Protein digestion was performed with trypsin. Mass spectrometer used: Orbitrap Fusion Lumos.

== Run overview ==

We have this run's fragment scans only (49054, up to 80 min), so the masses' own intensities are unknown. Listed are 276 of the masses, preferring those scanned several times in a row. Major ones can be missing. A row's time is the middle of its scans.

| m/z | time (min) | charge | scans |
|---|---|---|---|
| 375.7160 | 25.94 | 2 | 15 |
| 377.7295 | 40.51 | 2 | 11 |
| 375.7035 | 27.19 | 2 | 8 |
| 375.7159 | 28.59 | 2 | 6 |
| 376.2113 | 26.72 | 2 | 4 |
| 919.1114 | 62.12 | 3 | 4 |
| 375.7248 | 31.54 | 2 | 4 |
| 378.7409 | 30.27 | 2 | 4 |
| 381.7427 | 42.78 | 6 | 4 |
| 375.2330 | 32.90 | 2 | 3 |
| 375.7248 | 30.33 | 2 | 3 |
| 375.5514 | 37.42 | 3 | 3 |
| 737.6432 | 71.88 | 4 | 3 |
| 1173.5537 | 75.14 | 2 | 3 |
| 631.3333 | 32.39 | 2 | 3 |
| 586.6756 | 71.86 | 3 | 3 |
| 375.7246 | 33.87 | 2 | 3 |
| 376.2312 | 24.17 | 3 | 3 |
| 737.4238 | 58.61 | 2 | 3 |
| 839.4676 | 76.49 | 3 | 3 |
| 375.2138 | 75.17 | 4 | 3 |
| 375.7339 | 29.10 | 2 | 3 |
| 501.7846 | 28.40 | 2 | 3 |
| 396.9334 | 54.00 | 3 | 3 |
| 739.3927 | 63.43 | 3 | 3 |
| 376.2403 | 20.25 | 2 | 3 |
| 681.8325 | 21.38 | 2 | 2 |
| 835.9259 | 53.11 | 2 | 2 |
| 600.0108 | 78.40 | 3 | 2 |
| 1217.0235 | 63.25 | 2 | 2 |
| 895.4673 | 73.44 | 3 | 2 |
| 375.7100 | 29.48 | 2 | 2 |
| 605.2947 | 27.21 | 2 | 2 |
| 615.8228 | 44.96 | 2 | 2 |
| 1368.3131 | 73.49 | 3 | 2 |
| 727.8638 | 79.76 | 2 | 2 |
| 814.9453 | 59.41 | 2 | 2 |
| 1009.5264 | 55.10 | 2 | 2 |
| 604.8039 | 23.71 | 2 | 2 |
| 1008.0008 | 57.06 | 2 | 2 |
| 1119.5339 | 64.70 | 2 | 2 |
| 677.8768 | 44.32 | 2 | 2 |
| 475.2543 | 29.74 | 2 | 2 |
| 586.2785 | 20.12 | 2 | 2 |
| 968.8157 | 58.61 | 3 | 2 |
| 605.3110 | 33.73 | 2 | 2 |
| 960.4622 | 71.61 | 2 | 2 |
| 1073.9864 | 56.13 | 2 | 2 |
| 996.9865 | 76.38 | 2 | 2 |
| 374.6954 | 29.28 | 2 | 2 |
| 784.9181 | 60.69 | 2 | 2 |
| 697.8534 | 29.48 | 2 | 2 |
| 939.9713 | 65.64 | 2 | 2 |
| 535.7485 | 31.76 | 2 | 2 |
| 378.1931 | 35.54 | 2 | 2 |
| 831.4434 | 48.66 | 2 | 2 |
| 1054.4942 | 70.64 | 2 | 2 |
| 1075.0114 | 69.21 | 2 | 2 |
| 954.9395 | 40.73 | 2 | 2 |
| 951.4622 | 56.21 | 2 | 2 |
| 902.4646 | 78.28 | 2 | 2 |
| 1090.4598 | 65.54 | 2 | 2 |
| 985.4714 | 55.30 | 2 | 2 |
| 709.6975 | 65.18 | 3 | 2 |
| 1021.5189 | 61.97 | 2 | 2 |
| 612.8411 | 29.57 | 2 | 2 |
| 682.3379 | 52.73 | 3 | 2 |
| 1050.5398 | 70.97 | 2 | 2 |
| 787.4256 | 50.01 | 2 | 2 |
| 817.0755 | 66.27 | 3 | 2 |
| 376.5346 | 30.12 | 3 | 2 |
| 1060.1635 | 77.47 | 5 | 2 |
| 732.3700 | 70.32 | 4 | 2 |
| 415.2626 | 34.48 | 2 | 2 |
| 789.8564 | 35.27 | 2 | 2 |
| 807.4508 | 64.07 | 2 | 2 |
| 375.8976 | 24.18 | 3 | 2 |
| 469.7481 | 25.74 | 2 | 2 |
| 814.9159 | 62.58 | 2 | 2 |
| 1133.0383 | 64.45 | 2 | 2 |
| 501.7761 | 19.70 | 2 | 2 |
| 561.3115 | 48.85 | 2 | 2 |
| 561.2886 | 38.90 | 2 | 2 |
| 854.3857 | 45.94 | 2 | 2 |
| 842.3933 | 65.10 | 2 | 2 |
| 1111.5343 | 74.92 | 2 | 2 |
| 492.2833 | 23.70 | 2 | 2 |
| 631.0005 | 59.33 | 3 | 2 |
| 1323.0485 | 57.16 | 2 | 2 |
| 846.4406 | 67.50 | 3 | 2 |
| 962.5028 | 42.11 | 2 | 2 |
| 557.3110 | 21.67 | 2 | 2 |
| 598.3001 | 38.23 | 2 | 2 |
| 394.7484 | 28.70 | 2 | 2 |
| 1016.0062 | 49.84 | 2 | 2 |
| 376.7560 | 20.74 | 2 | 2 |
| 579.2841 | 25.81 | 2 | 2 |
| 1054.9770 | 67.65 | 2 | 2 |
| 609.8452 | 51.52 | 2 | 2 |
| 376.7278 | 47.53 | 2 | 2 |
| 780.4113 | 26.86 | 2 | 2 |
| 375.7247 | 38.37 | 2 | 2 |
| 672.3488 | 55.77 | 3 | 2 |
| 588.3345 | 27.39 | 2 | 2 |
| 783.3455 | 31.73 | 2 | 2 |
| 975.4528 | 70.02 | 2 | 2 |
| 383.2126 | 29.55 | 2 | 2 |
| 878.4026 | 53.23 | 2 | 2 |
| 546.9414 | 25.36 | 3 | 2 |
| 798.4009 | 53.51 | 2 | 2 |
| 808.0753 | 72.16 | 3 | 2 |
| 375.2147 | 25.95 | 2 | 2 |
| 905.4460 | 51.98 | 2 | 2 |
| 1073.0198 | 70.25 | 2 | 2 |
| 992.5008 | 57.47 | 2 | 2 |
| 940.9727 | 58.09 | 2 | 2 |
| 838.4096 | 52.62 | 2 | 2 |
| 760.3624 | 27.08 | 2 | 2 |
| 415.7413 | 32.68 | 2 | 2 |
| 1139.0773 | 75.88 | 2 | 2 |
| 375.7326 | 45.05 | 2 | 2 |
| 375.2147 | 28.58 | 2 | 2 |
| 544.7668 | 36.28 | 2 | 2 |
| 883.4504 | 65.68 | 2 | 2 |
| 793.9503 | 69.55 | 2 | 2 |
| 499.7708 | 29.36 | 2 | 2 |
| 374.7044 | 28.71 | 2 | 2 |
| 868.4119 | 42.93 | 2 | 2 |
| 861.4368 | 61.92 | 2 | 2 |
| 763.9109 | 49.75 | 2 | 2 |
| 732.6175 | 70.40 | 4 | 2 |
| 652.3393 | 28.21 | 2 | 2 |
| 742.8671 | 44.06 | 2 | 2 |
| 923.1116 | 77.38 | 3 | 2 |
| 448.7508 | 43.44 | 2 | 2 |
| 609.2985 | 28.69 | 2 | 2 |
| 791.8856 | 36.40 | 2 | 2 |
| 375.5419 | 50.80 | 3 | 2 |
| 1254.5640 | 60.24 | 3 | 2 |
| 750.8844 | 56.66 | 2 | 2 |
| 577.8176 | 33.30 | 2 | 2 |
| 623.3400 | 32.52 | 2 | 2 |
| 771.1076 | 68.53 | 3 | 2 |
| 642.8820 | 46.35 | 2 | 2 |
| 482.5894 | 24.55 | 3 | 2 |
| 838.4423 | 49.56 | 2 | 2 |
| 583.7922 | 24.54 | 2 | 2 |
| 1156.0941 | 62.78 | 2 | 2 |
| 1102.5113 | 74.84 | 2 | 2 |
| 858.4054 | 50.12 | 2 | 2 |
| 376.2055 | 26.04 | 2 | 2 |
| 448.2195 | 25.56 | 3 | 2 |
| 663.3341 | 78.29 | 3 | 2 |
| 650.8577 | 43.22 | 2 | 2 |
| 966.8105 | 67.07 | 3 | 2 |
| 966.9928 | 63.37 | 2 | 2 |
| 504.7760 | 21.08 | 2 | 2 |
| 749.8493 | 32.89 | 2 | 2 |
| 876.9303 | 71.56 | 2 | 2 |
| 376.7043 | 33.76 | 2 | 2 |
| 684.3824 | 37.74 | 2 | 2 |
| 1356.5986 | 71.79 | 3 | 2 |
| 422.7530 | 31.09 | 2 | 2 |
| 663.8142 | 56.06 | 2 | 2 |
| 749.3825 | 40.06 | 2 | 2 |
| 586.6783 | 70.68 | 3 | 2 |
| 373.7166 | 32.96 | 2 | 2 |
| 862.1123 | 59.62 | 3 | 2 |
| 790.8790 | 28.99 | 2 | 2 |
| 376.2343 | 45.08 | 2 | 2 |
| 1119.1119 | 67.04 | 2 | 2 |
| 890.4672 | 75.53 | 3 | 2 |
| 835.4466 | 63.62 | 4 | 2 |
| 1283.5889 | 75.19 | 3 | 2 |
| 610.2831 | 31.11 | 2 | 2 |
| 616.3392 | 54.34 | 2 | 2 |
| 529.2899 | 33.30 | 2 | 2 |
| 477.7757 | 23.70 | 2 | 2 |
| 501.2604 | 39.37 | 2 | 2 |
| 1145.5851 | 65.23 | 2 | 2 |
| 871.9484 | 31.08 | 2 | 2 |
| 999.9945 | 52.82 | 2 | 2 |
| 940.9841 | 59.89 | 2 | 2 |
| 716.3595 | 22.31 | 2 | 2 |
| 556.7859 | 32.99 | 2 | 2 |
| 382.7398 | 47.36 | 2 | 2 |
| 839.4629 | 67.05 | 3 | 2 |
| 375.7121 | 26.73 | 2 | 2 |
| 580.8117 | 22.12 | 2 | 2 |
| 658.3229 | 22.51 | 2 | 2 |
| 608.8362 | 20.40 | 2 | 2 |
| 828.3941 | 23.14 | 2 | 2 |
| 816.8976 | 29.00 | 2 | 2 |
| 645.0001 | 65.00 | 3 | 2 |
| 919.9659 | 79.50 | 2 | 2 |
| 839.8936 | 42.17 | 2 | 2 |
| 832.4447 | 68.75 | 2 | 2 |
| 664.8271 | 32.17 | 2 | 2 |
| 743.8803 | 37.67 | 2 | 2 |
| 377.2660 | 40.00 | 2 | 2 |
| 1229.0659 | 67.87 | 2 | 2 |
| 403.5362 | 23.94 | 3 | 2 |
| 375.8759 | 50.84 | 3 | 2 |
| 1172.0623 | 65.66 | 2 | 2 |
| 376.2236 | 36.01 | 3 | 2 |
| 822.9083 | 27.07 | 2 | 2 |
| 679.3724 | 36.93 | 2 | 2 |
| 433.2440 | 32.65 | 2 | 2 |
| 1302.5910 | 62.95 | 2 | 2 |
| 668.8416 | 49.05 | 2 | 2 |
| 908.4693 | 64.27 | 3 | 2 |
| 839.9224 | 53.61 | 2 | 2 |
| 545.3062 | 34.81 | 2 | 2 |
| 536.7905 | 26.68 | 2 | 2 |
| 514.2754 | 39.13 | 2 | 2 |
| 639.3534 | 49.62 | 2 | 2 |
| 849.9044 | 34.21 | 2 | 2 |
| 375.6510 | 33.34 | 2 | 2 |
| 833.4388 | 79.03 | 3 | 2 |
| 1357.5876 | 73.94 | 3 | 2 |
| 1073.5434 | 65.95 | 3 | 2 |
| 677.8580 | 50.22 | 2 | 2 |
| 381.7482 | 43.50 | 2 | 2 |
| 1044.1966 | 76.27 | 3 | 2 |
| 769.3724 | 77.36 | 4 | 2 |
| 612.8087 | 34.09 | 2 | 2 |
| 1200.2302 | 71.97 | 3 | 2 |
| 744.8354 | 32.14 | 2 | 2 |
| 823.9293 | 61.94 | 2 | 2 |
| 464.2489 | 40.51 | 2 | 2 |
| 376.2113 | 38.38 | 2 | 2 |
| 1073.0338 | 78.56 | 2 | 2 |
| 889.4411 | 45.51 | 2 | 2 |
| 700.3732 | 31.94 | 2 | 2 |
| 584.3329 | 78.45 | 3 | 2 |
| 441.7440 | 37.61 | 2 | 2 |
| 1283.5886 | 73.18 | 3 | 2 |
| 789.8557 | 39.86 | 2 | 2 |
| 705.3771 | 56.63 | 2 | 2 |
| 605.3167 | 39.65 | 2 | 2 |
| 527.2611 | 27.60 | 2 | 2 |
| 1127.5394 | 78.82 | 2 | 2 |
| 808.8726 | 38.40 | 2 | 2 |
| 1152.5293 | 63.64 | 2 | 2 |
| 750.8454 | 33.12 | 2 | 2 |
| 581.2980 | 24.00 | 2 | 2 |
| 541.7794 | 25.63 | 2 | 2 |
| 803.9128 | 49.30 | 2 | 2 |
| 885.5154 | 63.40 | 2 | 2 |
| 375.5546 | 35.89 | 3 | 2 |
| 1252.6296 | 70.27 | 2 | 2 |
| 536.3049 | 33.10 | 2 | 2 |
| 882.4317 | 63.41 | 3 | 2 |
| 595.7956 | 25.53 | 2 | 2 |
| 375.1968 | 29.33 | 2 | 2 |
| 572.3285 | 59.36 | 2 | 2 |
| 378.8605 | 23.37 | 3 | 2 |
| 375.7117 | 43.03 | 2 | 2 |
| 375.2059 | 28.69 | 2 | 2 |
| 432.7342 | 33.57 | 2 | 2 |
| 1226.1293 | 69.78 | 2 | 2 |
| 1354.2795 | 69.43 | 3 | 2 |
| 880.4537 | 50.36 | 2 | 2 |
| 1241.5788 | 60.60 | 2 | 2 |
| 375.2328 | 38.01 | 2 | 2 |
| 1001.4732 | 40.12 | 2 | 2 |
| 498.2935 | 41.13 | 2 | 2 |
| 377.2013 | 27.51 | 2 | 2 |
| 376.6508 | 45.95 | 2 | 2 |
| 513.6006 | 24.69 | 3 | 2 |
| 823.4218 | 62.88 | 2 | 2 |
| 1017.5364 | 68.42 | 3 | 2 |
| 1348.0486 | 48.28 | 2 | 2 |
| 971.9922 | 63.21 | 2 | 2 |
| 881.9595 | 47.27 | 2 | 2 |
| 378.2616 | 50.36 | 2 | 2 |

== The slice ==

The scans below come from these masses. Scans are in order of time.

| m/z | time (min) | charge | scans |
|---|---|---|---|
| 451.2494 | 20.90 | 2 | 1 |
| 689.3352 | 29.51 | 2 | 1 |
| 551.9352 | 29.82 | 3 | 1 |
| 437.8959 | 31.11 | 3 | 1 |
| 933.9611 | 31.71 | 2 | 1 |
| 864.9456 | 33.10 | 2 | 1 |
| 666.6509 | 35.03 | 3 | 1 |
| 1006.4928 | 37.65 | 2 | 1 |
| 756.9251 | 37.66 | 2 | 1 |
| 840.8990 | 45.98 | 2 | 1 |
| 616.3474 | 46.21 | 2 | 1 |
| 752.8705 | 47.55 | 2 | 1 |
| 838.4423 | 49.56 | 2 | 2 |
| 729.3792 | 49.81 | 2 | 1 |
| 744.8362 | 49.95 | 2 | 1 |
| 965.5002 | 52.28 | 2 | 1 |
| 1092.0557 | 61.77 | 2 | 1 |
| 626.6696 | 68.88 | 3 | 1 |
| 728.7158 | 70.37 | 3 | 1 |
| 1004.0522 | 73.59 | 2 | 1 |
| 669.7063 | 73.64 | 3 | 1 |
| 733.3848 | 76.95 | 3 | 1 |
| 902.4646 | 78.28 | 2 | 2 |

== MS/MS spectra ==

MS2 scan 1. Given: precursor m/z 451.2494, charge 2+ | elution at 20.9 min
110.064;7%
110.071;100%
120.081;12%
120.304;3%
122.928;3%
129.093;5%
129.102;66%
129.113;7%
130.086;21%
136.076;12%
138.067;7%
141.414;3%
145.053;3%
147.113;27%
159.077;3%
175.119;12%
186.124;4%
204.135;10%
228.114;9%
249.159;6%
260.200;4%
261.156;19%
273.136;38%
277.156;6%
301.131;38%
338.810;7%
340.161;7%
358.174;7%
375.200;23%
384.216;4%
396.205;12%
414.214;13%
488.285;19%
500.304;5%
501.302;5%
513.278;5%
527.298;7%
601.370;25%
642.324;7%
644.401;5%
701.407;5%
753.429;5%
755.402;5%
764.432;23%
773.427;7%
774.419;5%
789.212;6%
Fragment ions: y1 +K 147.113 | y2 +G 204.135 | y3 +G 261.156 | y4 +N 375.200 | y5 +L 488.285 | y6 +I 601.370 | y7 +Y 764.432 | b2 +HY 301.131 | b3 +I 414.214 | b4 +L 527.298 | y1-H2O 129.102 | y1-NH3 130.086 | y2-H2O 186.124 | y4-NH3 358.174 | b3-H2O 396.205 | a2 273.136 | internal YI-CO 249.159 | internal YI 277.156 | imm H 110.071 | imm Y 136.076
Match: HYILNGGK, probability 0.99

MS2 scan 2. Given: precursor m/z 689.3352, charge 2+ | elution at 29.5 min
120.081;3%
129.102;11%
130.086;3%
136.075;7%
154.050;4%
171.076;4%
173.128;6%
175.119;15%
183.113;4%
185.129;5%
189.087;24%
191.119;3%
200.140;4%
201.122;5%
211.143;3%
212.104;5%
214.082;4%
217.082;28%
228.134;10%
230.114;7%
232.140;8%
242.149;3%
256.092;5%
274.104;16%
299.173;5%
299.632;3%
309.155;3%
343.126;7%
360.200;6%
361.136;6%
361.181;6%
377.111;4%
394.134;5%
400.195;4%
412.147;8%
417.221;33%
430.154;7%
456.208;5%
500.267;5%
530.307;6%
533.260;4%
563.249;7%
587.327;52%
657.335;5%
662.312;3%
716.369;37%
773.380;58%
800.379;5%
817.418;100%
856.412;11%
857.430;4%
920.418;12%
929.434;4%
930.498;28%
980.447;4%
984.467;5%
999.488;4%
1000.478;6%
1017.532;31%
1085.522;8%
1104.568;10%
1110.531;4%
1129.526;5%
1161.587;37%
Fragment ions: none made
Match: not identified

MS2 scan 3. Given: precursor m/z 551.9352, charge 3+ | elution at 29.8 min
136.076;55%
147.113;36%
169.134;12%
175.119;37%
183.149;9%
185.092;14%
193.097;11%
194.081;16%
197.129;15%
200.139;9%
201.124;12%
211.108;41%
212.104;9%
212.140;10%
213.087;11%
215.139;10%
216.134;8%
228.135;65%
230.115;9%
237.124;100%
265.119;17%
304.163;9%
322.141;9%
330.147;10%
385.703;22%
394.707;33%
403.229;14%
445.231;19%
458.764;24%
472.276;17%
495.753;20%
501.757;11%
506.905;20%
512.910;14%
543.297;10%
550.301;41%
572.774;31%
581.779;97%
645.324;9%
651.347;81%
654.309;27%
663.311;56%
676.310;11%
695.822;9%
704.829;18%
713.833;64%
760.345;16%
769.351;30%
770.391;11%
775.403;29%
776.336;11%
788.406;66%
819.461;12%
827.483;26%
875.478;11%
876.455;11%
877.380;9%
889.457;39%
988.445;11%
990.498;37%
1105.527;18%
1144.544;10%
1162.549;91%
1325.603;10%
Fragment ions: y1 +R 175.119 | y2 +E 304.163 | y3 +V 403.229 | y4 +F 550.301 | y5 +T 651.347 | y6 +H 788.406 | y6²⁺ 394.707 | y7 +T 889.457 | y7²⁺ 445.231 | y8 +T 990.498 | y8²⁺ 495.753 | y9 +D 1105.527 | y10 +G 1162.549 | y10²⁺ 581.779 | y11 +Y 1325.603 | y11²⁺ 663.311 | y12²⁺ +T 713.833 | b2 +VQ 228.135 | y6-H2O 770.391 | y6-H2O²⁺ 385.703 | y10-H2O 1144.544 | y10-H2O²⁺ 572.774 | y11-H2O²⁺ 654.309 | y12-H2O²⁺ 704.829 | y13-NH3²⁺ 769.351 | b2-NH3 211.108 | a2 200.139 | internal QT-H2O 212.104 | internal QT 230.115 | internal TY-CO 237.124 | internal TY 265.119 | internal TYG 322.141 | imm Y 136.076
Match: VQTYGDTTHTFVER, probability 0.99

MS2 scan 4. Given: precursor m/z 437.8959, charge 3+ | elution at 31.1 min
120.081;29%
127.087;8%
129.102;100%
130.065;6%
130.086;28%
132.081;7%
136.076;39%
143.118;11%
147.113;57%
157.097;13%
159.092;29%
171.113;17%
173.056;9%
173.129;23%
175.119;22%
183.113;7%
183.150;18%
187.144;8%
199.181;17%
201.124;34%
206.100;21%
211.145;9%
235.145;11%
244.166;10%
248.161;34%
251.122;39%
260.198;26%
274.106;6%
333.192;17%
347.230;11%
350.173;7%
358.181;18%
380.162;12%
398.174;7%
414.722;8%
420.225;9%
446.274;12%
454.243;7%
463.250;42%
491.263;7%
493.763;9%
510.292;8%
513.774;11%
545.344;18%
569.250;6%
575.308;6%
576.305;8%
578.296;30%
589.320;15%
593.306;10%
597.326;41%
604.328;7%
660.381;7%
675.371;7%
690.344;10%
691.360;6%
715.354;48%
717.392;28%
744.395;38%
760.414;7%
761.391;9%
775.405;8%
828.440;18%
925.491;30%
Fragment ions: y1 +K 147.113 | y2 +W 333.192 | y3 +S 420.225 | y4 +A 491.263 | y5 +S 578.296 | y6 +H 715.354 | y6²⁺ 358.181 | y7 +L 828.440 | y7²⁺ 414.722 | y8 +P 925.491 | y8²⁺ 463.250 | y9²⁺ +T 513.774 | b2 +LG 171.113 | b6 597.326 | y1-H2O 129.102 | y1-NH3 130.086 | y8-H2O²⁺ 454.243 | a2 143.118 | internal GDT 274.106 | internal PLHSAS 593.306 | imm W 159.092
Match: LGDTPLHSASWK, probability 0.99

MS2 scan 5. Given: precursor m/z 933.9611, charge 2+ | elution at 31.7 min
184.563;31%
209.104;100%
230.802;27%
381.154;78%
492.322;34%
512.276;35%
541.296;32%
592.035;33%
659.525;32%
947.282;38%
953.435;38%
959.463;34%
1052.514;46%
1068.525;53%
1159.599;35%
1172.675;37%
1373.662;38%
Fragment ions: y4 512.276 | y13 1373.662 | b2 +HA 209.104 | b4 +GD 381.154 | b10 953.435 | b11 +V 1052.514
Match: HAGDLGSSEVVTTTYTTK, probability 0.90

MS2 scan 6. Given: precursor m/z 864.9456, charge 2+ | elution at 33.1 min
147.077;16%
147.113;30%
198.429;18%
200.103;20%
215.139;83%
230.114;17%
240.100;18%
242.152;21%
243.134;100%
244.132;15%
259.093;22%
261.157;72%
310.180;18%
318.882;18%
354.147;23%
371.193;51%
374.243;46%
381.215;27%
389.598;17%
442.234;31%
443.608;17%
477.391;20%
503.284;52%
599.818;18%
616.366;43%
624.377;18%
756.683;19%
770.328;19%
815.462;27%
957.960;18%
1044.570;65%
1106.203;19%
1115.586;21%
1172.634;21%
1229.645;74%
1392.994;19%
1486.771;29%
Fragment ions: none made
Match: none found

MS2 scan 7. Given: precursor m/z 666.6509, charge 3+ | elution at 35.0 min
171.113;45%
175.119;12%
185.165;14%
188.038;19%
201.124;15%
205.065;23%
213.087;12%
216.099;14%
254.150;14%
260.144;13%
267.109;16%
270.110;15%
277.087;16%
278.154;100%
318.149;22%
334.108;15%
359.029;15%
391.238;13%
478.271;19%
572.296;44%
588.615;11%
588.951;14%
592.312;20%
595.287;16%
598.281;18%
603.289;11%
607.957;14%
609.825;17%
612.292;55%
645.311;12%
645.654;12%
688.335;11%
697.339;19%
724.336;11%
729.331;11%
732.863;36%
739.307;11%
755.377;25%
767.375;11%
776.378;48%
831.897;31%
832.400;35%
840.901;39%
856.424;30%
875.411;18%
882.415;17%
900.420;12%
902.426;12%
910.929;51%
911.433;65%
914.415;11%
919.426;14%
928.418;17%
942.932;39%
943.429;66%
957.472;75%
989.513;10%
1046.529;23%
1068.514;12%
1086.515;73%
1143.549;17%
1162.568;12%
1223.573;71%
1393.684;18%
Fragment ions: y2 +MK 278.154 | y3 +I 391.238 | y4 +S 478.271 | y5 +N 592.312 | y6 +Y 755.377 | y7 +T 856.424 | y8 +T 957.472 | y9 +E 1086.515 | y10 +H 1223.573 | y10²⁺ 612.292 | y12 +GI 1393.684 | y12²⁺ 697.339 | y13²⁺ +A 732.863 | y14²⁺ +S 776.378 | y15²⁺ +E 840.901 | y16²⁺ +M(+15.99) 914.415 | y17²⁺ +G 942.932 | b2 +LG 171.113 | b3 +M(+15.99) 318.149 | y2-H2O 260.144 | y9-H2O 1068.514 | y10-H2O²⁺ 603.289 | y12-H2O²⁺ 688.335 | y14-H2O²⁺ 767.375 | y15-H2O²⁺ 831.897 | y16-CH4SO²⁺ 882.415 | y17-CH4SO²⁺ 910.929 | b3-CH4SO 254.150 | b7-CH4SO 598.281 | internal SI 201.124 | internal GM(+15.99) 205.065 | internal SAG 216.099 | internal HE 267.109 | internal M(+15.99)E 277.087 | internal GM(+15.99)E 334.108 | y15-H2O²⁺+i 832.400 | y17-CH4SO²⁺+i 911.433 | y17²⁺+i 943.429
Match: LGM(+15.99)ESAGIHETTYNSIMK, probability 0.50; or IGM(+15.99)ESAGIHETTYNSIMK, probability 0.50
The sequence fits with Ile and with Leu.

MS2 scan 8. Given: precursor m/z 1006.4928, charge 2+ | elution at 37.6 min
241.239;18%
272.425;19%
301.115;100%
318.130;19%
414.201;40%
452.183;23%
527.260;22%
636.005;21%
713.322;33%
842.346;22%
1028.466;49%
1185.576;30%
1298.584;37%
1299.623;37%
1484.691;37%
Fragment ions: y4 527.260 | y6 +GE 713.322 | y9 +SVE 1028.466 | y12 +NGV 1298.584 | y14 +SV 1484.691 | b3 +GDQ 301.115 | b4 +L 414.201
Match: GDQLLSVNGVSVEGENHEK via the M+1 peak, probability 0.90

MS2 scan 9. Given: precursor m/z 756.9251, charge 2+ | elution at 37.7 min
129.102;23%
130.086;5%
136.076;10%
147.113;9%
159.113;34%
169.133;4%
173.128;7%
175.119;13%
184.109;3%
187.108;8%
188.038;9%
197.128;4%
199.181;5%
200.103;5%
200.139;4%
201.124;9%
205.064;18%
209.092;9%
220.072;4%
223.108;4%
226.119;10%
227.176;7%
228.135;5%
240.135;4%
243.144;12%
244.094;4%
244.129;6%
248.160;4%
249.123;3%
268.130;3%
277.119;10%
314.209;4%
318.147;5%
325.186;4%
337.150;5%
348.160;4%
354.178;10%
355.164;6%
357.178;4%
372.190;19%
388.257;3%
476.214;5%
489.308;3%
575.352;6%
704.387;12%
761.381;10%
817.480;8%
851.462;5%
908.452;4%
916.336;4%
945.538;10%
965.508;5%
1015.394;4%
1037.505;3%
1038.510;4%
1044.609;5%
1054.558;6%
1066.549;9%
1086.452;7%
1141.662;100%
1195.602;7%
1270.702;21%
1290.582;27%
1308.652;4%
Fragment ions: y1 +R 175.119 | y5 575.352 | y7 +LE 817.480 | y8 +Q 945.538 | y9 +V 1044.609 | y10 +P 1141.662 | y11 +E 1270.702 | b2 +NK 243.144 | b3 +E 372.190 | b2-NH3 226.119 | b3-H2O 354.178 | b3-NH3 355.164 | internal LSI 314.209 | internal PVQ 325.186
Match: NKEPVQLESLSIR, probability 0.99
Looks chimeric with: GM(+15.99)LETNFNTLQTK [z=2] - y1 147.113 | b2 205.064 | y2 248.160 | b3 318.147 | y4 489.308 | y7 851.462 | y8 965.508 | y9 1066.549 | y10 1195.602

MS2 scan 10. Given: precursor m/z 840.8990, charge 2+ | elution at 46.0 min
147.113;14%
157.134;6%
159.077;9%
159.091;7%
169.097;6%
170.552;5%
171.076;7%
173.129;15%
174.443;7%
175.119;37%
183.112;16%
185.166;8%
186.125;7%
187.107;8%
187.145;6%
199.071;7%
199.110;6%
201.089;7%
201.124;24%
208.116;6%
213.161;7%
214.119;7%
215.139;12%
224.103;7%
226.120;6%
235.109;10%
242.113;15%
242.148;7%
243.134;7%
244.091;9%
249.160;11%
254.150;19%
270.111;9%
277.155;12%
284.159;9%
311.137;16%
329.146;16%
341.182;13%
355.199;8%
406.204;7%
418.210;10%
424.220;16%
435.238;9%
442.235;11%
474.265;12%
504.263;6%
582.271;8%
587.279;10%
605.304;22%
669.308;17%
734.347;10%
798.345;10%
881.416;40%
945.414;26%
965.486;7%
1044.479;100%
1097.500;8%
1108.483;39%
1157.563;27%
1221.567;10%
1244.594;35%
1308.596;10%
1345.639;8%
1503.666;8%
Fragment ions: y1 +R 175.119 | y3 +PY 435.238 | y4 +M(+15.99) 582.271 | y5 +S 669.308 | y6 +E 798.345 | y7 +F 945.414 | y8 +Y 1108.483 | y9 +I 1221.567 | y10 +S 1308.596 | b2 +IS 201.124 | y3-NH3 418.210 | y5-CH4SO 605.304 | y6-CH4SO 734.347 | y7-CH4SO 881.416 | y8-CH4SO 1044.479 | y9-CH4SO 1157.563 | y10-CH4SO 1244.594 | y11-CH4SO 1345.639 | b2-H2O 183.112 | b3-H2O 254.150 | b4-H2O 355.199 | b5-H2O 442.235 | a2 173.129
Match: ISATSIYFESM(+15.99)PYR, probability 0.99

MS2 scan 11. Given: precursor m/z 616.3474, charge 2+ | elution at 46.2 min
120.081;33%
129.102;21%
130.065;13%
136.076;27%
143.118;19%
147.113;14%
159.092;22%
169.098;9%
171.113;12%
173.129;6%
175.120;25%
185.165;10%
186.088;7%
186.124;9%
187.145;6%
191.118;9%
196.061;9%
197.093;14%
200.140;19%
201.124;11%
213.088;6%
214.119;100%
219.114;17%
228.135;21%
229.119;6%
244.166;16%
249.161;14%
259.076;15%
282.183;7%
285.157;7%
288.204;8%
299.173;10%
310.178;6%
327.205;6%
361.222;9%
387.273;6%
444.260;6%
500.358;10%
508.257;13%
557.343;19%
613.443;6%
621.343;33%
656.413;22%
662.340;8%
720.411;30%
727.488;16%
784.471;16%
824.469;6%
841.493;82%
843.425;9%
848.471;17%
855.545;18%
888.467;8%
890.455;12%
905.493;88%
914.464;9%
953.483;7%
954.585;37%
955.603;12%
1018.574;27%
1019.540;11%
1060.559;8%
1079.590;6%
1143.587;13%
Fragment ions: y1 +R 175.120 | y3 +SV 361.222 | y4 +M(+15.99) 508.257 | y5 +I 621.343 | y6 +V 720.411 | y7 +Q 848.471 | y8 +G 905.493 | y9 +I 1018.574 | b2 +VN 214.119 | b3 +I 327.205 | y4-CH4SO 444.260 | y5-CH4SO 557.343 | y6-CH4SO 656.413 | y7-CH4SO 784.471 | y8-CH4SO 841.493 | y8-NH3 888.467 | b2-NH3 197.093 | b3-NH3 310.178 | a2 186.124 | internal NIG 285.157 | internal IGQ 299.173
Match: VNIGQVIM(+15.99)SVR, probability 0.99

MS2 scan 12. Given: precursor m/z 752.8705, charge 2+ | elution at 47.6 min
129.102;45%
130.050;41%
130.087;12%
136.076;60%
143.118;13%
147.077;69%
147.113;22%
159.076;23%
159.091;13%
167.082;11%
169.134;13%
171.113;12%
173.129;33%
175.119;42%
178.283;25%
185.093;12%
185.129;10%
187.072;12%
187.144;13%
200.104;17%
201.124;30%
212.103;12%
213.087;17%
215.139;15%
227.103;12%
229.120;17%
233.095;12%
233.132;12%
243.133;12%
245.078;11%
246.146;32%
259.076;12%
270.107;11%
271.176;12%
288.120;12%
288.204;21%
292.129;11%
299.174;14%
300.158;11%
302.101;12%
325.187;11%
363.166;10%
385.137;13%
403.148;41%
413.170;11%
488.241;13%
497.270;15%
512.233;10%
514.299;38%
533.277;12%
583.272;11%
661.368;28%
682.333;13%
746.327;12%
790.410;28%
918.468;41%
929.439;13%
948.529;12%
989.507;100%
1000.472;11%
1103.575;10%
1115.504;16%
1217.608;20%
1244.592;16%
Fragment ions: y1 +R 175.119 | y2 +I 288.204 | y4 +PE 514.299 | y5 +F 661.368 | y6 +E 790.410 | y7 +Q 918.468 | y8 +A 989.507 | y10 +DI 1217.608 | b2 +TG 159.076 | b3 +E 288.120 | b4 +D 403.148 | y2-NH3 271.176 | y4-NH3 497.270 | b3-H2O 270.107 | b4-H2O 385.137 | internal DIA 300.158 | internal GED 302.101
Match: TGEDIAQEFPEIR, probability 0.99

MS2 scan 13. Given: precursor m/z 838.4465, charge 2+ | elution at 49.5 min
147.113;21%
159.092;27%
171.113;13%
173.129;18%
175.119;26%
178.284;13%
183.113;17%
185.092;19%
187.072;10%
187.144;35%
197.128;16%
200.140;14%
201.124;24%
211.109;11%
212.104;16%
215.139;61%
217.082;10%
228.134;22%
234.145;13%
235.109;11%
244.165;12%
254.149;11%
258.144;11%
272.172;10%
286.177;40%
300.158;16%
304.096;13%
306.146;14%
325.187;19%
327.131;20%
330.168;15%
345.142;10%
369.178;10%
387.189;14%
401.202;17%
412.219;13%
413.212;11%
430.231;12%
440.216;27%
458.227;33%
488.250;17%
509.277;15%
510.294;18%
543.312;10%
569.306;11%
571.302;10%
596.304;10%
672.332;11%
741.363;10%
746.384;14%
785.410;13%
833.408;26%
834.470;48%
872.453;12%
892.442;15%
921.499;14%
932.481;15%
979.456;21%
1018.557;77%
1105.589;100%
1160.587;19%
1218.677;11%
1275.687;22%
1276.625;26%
Fragment ions: y1 +K 147.113 | y2 +S 234.145 | y4 +YL 510.294 | y7 +PNL 834.470 | y8 +S 921.499 | y9 +P 1018.557 | y10 +S 1105.589 | y11 +I 1218.677 | y12 +G 1275.687 | b2 +AD 187.072 | b3 +L 300.158 | b4 +T 401.202 | b5 +G 458.227 | b6 +I 571.302 | b5-H2O 440.216 | a5 430.231 | a6 543.312 | internal GIS 258.144 | internal PNL 325.187 | internal DLT 330.168 | internal SPSP 369.178 | internal DLTG 387.189 | internal SPNL 412.219 | internal PNLY 488.250 | internal PSPNLY 672.332
Match: ADLTGISPSPNLYLSK, probability 0.90

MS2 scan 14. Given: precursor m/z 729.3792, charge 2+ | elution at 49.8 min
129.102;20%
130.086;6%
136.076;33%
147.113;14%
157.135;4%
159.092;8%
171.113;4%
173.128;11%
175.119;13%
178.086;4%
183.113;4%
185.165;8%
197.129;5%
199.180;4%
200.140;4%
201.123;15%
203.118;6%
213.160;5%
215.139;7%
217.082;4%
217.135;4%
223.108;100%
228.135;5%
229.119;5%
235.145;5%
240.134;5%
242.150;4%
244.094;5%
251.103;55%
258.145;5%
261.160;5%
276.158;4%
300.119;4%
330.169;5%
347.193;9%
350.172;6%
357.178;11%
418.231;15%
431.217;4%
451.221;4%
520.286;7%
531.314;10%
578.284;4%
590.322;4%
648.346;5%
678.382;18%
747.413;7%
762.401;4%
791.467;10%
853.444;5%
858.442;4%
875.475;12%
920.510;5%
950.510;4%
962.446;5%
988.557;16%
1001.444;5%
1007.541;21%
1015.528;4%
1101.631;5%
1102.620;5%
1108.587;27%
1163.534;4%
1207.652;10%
Fragment ions: y1 +K 147.113 | y2 +E 276.158 | y3 +A 347.193 | y4 +A 418.231 | y5 +L 531.314 | y6 +F 678.382 | y7 +I 791.467 | y8 +E 920.510 | y9 +S 1007.541 | y10 +T 1108.587 | y11 +V 1207.652 | b2 +SY 251.103 | b3 +V 350.172 | b4 +T 451.221 | y1-H2O 129.102 | y1-NH3 130.086 | y2-H2O 258.145 | y3-NH3 330.169 | a2 223.108 | internal VT-CO 173.128 | internal VT-H2O 183.113 | internal VT 201.123 | internal SE 217.082 | internal IF 261.160 | internal TSEI 431.217 | imm Y 136.076
Match: SYVTSEIFLAAEK, probability 0.99

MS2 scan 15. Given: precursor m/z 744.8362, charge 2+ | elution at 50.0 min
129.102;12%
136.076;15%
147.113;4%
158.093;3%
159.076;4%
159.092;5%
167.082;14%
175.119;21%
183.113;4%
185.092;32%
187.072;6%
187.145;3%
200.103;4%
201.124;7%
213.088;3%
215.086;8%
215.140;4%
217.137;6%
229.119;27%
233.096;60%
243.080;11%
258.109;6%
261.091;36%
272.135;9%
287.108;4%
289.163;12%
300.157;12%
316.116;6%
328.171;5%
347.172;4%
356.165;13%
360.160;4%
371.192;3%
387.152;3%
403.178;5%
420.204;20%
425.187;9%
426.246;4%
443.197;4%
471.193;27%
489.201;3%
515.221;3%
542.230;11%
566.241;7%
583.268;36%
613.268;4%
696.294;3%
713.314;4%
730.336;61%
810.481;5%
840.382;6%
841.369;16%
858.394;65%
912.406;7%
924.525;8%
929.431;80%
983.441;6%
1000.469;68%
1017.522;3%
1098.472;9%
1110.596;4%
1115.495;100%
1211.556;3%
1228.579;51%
Fragment ions: none made
Match: unassigned

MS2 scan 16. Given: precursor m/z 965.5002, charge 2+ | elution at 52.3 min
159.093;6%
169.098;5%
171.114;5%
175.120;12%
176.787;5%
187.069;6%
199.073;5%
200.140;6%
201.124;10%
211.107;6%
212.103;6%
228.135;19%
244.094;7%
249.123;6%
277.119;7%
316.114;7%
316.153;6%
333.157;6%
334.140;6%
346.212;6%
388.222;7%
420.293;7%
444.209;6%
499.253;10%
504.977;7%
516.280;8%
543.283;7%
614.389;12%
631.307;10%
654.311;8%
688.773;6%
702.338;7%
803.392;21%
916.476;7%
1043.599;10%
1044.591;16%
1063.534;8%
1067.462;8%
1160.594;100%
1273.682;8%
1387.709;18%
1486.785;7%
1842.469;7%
Fragment ions: y4 388.222 | y5 +Q 516.280 | y6 +D 631.307 | y7 +A 702.338 | y8 +T 803.392 | y9 +I 916.476 | y10 +F 1063.534 | y11 +P 1160.594 | y12 +L 1273.682 | y13 +N 1387.709 | y14 +V 1486.785 | b2 +VQ 228.135 | b4 +TD 444.209 | b5 +V 543.283 | y5-NH3 499.253 | b2-NH3 211.107 | a2 200.140 | internal DQ 244.094 | internal TDV 316.153
Match: VQTDVNLPFITADQSGPK, probability 0.99

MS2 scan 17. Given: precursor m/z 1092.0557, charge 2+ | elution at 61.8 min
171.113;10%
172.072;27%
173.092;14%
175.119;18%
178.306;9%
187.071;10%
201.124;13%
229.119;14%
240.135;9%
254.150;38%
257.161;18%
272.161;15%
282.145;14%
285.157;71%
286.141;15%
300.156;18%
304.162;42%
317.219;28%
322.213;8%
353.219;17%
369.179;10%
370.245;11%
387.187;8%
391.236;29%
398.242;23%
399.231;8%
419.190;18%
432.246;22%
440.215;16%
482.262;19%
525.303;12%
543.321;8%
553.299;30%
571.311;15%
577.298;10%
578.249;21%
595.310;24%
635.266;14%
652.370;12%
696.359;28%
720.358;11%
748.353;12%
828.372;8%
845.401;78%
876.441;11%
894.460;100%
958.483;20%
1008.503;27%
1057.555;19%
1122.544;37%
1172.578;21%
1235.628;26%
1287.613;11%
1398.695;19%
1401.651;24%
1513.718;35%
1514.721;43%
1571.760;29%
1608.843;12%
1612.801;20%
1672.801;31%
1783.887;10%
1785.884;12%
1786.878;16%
Fragment ions: none made
Match: unidentified

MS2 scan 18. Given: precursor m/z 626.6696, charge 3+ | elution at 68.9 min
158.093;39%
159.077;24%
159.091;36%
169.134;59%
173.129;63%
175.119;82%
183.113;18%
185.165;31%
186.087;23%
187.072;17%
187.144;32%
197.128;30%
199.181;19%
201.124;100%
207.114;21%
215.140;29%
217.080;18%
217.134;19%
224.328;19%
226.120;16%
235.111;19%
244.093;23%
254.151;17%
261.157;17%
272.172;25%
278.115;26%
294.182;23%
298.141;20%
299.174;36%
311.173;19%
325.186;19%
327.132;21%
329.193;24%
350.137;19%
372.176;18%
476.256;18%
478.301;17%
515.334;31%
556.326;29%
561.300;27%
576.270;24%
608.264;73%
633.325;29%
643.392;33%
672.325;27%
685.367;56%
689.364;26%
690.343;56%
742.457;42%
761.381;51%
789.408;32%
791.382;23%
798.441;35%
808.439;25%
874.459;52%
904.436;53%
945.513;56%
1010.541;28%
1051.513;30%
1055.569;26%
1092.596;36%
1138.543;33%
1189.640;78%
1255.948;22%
Fragment ions: y1 +R 175.119 | y2 +P 272.172 | y3 +G 329.193 | y5 +NL 556.326 | y6 +E 685.367 | y7 +L 798.441 | y8 +F 945.513 | y9 +F 1092.596 | y10 +P 1189.640 | b2 +NA 186.087 | b3 +L 299.174 | b5 +YN 576.270 | b6 +I 689.364 | b6-NH3 672.325 | a2 158.093 | internal NIP 325.186
Match: NALYNIPFFLENLGPR, probability 0.99

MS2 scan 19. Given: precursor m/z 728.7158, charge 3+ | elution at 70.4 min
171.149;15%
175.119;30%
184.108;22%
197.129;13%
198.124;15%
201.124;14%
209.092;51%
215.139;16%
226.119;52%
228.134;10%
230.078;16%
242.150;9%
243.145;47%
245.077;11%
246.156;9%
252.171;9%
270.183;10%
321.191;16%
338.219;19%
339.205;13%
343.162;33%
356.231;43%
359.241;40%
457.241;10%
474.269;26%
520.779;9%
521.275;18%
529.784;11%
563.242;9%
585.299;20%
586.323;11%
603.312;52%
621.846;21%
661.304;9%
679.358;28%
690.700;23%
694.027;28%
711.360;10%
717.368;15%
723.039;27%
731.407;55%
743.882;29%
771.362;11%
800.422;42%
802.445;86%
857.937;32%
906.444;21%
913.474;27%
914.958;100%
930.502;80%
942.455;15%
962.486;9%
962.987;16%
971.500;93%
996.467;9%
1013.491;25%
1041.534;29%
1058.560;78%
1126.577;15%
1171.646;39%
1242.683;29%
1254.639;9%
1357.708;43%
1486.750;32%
Fragment ions: y1 +R 175.119 | y2 +A 246.156 | y3 +L 359.241 | y4 +D 474.269 | y5 +E 603.312 | y6 +K 731.407 | y7 +A 802.445 | y8 +Q 930.502 | y9 +Q 1058.560 | y9²⁺ 529.784 | y10 +L 1171.646 | y10²⁺ 586.323 | y11 +A 1242.683 | y11²⁺ 621.846 | y12 +D 1357.708 | y12²⁺ 679.358 | y13 +E 1486.750 | y13²⁺ 743.882 | y14²⁺ +L 800.422 | y15²⁺ +D 857.937 | y16²⁺ +N 914.958 | y17²⁺ +L 971.500 | y18³⁺ +K 690.700 | b2 +NK 243.145 | b3 +L 356.231 | b5 +ND 585.299 | b8 +LED 942.455 | b9 +A 1013.491 | b10 +L 1126.577 | b11 +Q 1254.639 | y4-NH3 457.241 | y8-NH3 913.474 | y9-NH3 1041.534 | y9-H2O²⁺ 520.779 | y9-NH3²⁺ 521.275 | y16-NH3²⁺ 906.444 | y17-H2O²⁺ 962.486 | y17-NH3²⁺ 962.987 | b2-NH3 226.119 | b3-H2O 338.219 | b3-NH3 339.205 | b9-NH3 996.467 | p-NH3³⁺ 723.039 | internal LN 228.134 | internal ND 230.078 | internal LQ 242.150 | internal ED 245.077 | internal LND 343.162
Match: NKLNDLEDALQQAKEDLAR, probability 0.99

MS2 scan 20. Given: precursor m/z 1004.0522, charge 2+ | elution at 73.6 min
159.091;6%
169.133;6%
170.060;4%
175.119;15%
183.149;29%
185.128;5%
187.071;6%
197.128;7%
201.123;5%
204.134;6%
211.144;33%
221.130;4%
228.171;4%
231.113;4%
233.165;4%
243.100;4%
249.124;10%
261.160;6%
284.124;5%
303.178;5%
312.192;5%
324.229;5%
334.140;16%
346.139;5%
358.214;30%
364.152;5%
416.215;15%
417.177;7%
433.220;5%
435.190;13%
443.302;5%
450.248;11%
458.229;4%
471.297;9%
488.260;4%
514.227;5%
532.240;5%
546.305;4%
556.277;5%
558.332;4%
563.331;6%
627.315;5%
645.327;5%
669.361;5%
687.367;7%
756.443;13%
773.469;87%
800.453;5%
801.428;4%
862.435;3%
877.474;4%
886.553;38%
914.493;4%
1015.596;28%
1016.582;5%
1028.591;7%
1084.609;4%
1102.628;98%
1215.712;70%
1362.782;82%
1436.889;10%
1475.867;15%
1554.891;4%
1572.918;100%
Fragment ions: y1 +R 175.119 | y2 +Q 303.178 | y3 +F 450.248 | y4 +L 563.331 | y6 +PI 773.469 | y7 +I 886.553 | y8 +E 1015.596 | y9 +S 1102.628 | y10 +L 1215.712 | y11 +F 1362.782 | y12 +I 1475.867 | y13 +P 1572.918 | b2 +AD 187.071 | b3 +F 334.140 | b4 +T 435.190 | b5 +P 532.240 | b6 +I 645.327 | y3-NH3 433.220 | y4-NH3 546.305 | y6-NH3 756.443 | y9-H2O 1084.609 | b4-H2O 417.177 | b5-H2O 514.227 | b6-H2O 627.315 | internal PI-CO 183.149 | internal LS 201.123 | internal PI 211.144 | internal FT-CO 221.130 | internal FT-H2O 231.113 | internal IF-CO 233.165 | internal FT 249.124 | internal IF 261.160 | internal TPI 312.192 | internal IPI 324.229 | internal DFT-H2O 346.139 | internal PIF 358.214 | internal DFT 364.152 | internal PIFL 471.297 | internal PIFLS 558.332
Match: ADFTPIFLSEIPILFQR, probability 0.99

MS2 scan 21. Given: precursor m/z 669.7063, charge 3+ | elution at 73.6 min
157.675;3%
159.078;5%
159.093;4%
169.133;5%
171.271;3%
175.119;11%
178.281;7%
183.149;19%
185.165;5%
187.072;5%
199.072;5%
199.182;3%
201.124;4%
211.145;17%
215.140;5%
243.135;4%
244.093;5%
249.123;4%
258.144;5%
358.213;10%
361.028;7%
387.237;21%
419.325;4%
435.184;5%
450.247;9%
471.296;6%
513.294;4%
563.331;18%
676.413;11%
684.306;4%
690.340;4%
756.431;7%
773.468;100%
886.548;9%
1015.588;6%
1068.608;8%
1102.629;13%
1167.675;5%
The same neutral mass as scan 20, at another charge and at about the same time. The peaks in common include scan 20's b4, y1, y3, y4, y6, y7, y8 and y9.
Fragment ions: y1 +R 175.119 | y3 +FQ 450.247 | y4 +L 563.331 | y5 +I 676.413 | y6 +P 773.468 | y6²⁺ 387.237 | y7 +I 886.548 | y8 +E 1015.588 | y9 +S 1102.629 | b2 +AD 187.072 | b4 +FT 435.184 | y6-NH3 756.431 | a2 159.078 | internal PI-CO 183.149 | internal LS 201.124 | internal PI 211.145 | internal EI-CO 215.140 | internal EI 243.135 | internal FT 249.123 | internal PIF 358.213 | internal PIFL 471.296
Match: ADFTPIFLSEIPILFQR, probability 0.99

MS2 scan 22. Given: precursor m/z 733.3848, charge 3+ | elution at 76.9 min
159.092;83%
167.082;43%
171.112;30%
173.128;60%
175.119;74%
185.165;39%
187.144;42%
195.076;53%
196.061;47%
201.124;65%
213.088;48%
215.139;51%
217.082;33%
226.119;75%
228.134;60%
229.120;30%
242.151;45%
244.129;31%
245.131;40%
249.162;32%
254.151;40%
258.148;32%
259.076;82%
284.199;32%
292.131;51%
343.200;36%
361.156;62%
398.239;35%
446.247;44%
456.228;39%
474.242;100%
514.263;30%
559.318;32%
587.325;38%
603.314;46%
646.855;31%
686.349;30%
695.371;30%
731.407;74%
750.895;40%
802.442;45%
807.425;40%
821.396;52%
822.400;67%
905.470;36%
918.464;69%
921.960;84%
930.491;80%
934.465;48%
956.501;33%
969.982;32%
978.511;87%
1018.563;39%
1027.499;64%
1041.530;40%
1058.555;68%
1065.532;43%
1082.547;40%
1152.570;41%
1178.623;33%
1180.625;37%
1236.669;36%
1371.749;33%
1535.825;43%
Fragment ions: none made
Match: unknown

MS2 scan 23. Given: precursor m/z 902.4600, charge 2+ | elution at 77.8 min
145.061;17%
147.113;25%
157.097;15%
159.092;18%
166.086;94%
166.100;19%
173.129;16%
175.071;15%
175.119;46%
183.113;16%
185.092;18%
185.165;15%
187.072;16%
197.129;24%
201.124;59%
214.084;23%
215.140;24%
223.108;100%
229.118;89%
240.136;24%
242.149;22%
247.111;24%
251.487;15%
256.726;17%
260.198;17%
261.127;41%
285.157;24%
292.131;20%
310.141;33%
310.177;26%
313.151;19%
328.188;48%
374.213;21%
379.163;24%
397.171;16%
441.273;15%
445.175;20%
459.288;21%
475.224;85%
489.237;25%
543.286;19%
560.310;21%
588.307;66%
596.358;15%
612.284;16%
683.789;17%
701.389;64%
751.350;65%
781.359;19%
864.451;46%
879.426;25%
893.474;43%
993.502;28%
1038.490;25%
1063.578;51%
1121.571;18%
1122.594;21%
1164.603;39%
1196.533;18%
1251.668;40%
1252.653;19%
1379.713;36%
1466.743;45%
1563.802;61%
Fragment ions: y1 +F 166.086 | y2 +G 223.108 | y3 +S 310.141 | y4 +S 397.171 | b2 +DL 229.118 | b3 +V 328.188 | b4 +M(+15.99) 475.224 | b5 +L 588.307 | b6 +L 701.389 | b7 +Y 864.451 | b8 +E 993.502 | y3-H2O 292.131 | y4-H2O 379.163 | b3-H2O 310.177 | b14-H2O 1563.802 | a2 201.124 | a5 560.310 | internal SG 145.061 | internal SS 175.071 | internal VM(+15.99) 247.111 | internal M(+15.99)L 261.127 | internal M(+15.99)LL 374.213
Match: DLVM(+15.99)LLYETSLLSSGF, probability 0.99

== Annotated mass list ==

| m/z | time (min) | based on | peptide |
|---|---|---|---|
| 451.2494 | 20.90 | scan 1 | HYILNGGK |
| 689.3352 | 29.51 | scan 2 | unlabelled |
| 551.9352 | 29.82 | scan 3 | VQTYGDTTHTFVER |
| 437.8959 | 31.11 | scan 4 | LGDTPLHSASWK |
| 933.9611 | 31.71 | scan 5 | HAGDLGSSEVVTTTYTTK |
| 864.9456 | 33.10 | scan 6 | unlabelled |
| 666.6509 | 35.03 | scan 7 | LGM(+15.99)ESAGIHETTYNSIMK (I or L uncertain) |
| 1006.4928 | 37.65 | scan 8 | GDQLLSVNGVSVEGENHEK via the M+1 peak |
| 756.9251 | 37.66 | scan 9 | NKEPVQLESLSIR |
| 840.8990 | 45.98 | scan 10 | ISATSIYFESM(+15.99)PYR |
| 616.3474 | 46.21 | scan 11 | VNIGQVIM(+15.99)SVR |
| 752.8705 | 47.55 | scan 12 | TGEDIAQEFPEIR |
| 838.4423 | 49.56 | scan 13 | ADLTGISPSPNLYLSK |
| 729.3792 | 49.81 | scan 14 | SYVTSEIFLAAEK |
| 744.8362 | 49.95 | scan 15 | unlabelled |
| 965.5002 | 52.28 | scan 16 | VQTDVNLPFITADQSGPK |
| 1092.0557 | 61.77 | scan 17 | unlabelled |
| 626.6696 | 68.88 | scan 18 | NALYNIPFFLENLGPR |
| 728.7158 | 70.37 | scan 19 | NKLNDLEDALQQAKEDLAR |
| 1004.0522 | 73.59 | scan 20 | ADFTPIFLSEIPILFQR |
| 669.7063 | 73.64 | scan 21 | ADFTPIFLSEIPILFQR |
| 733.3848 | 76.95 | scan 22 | unlabelled |
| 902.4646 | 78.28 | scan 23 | DLVM(+15.99)LLYETSLLSSGF |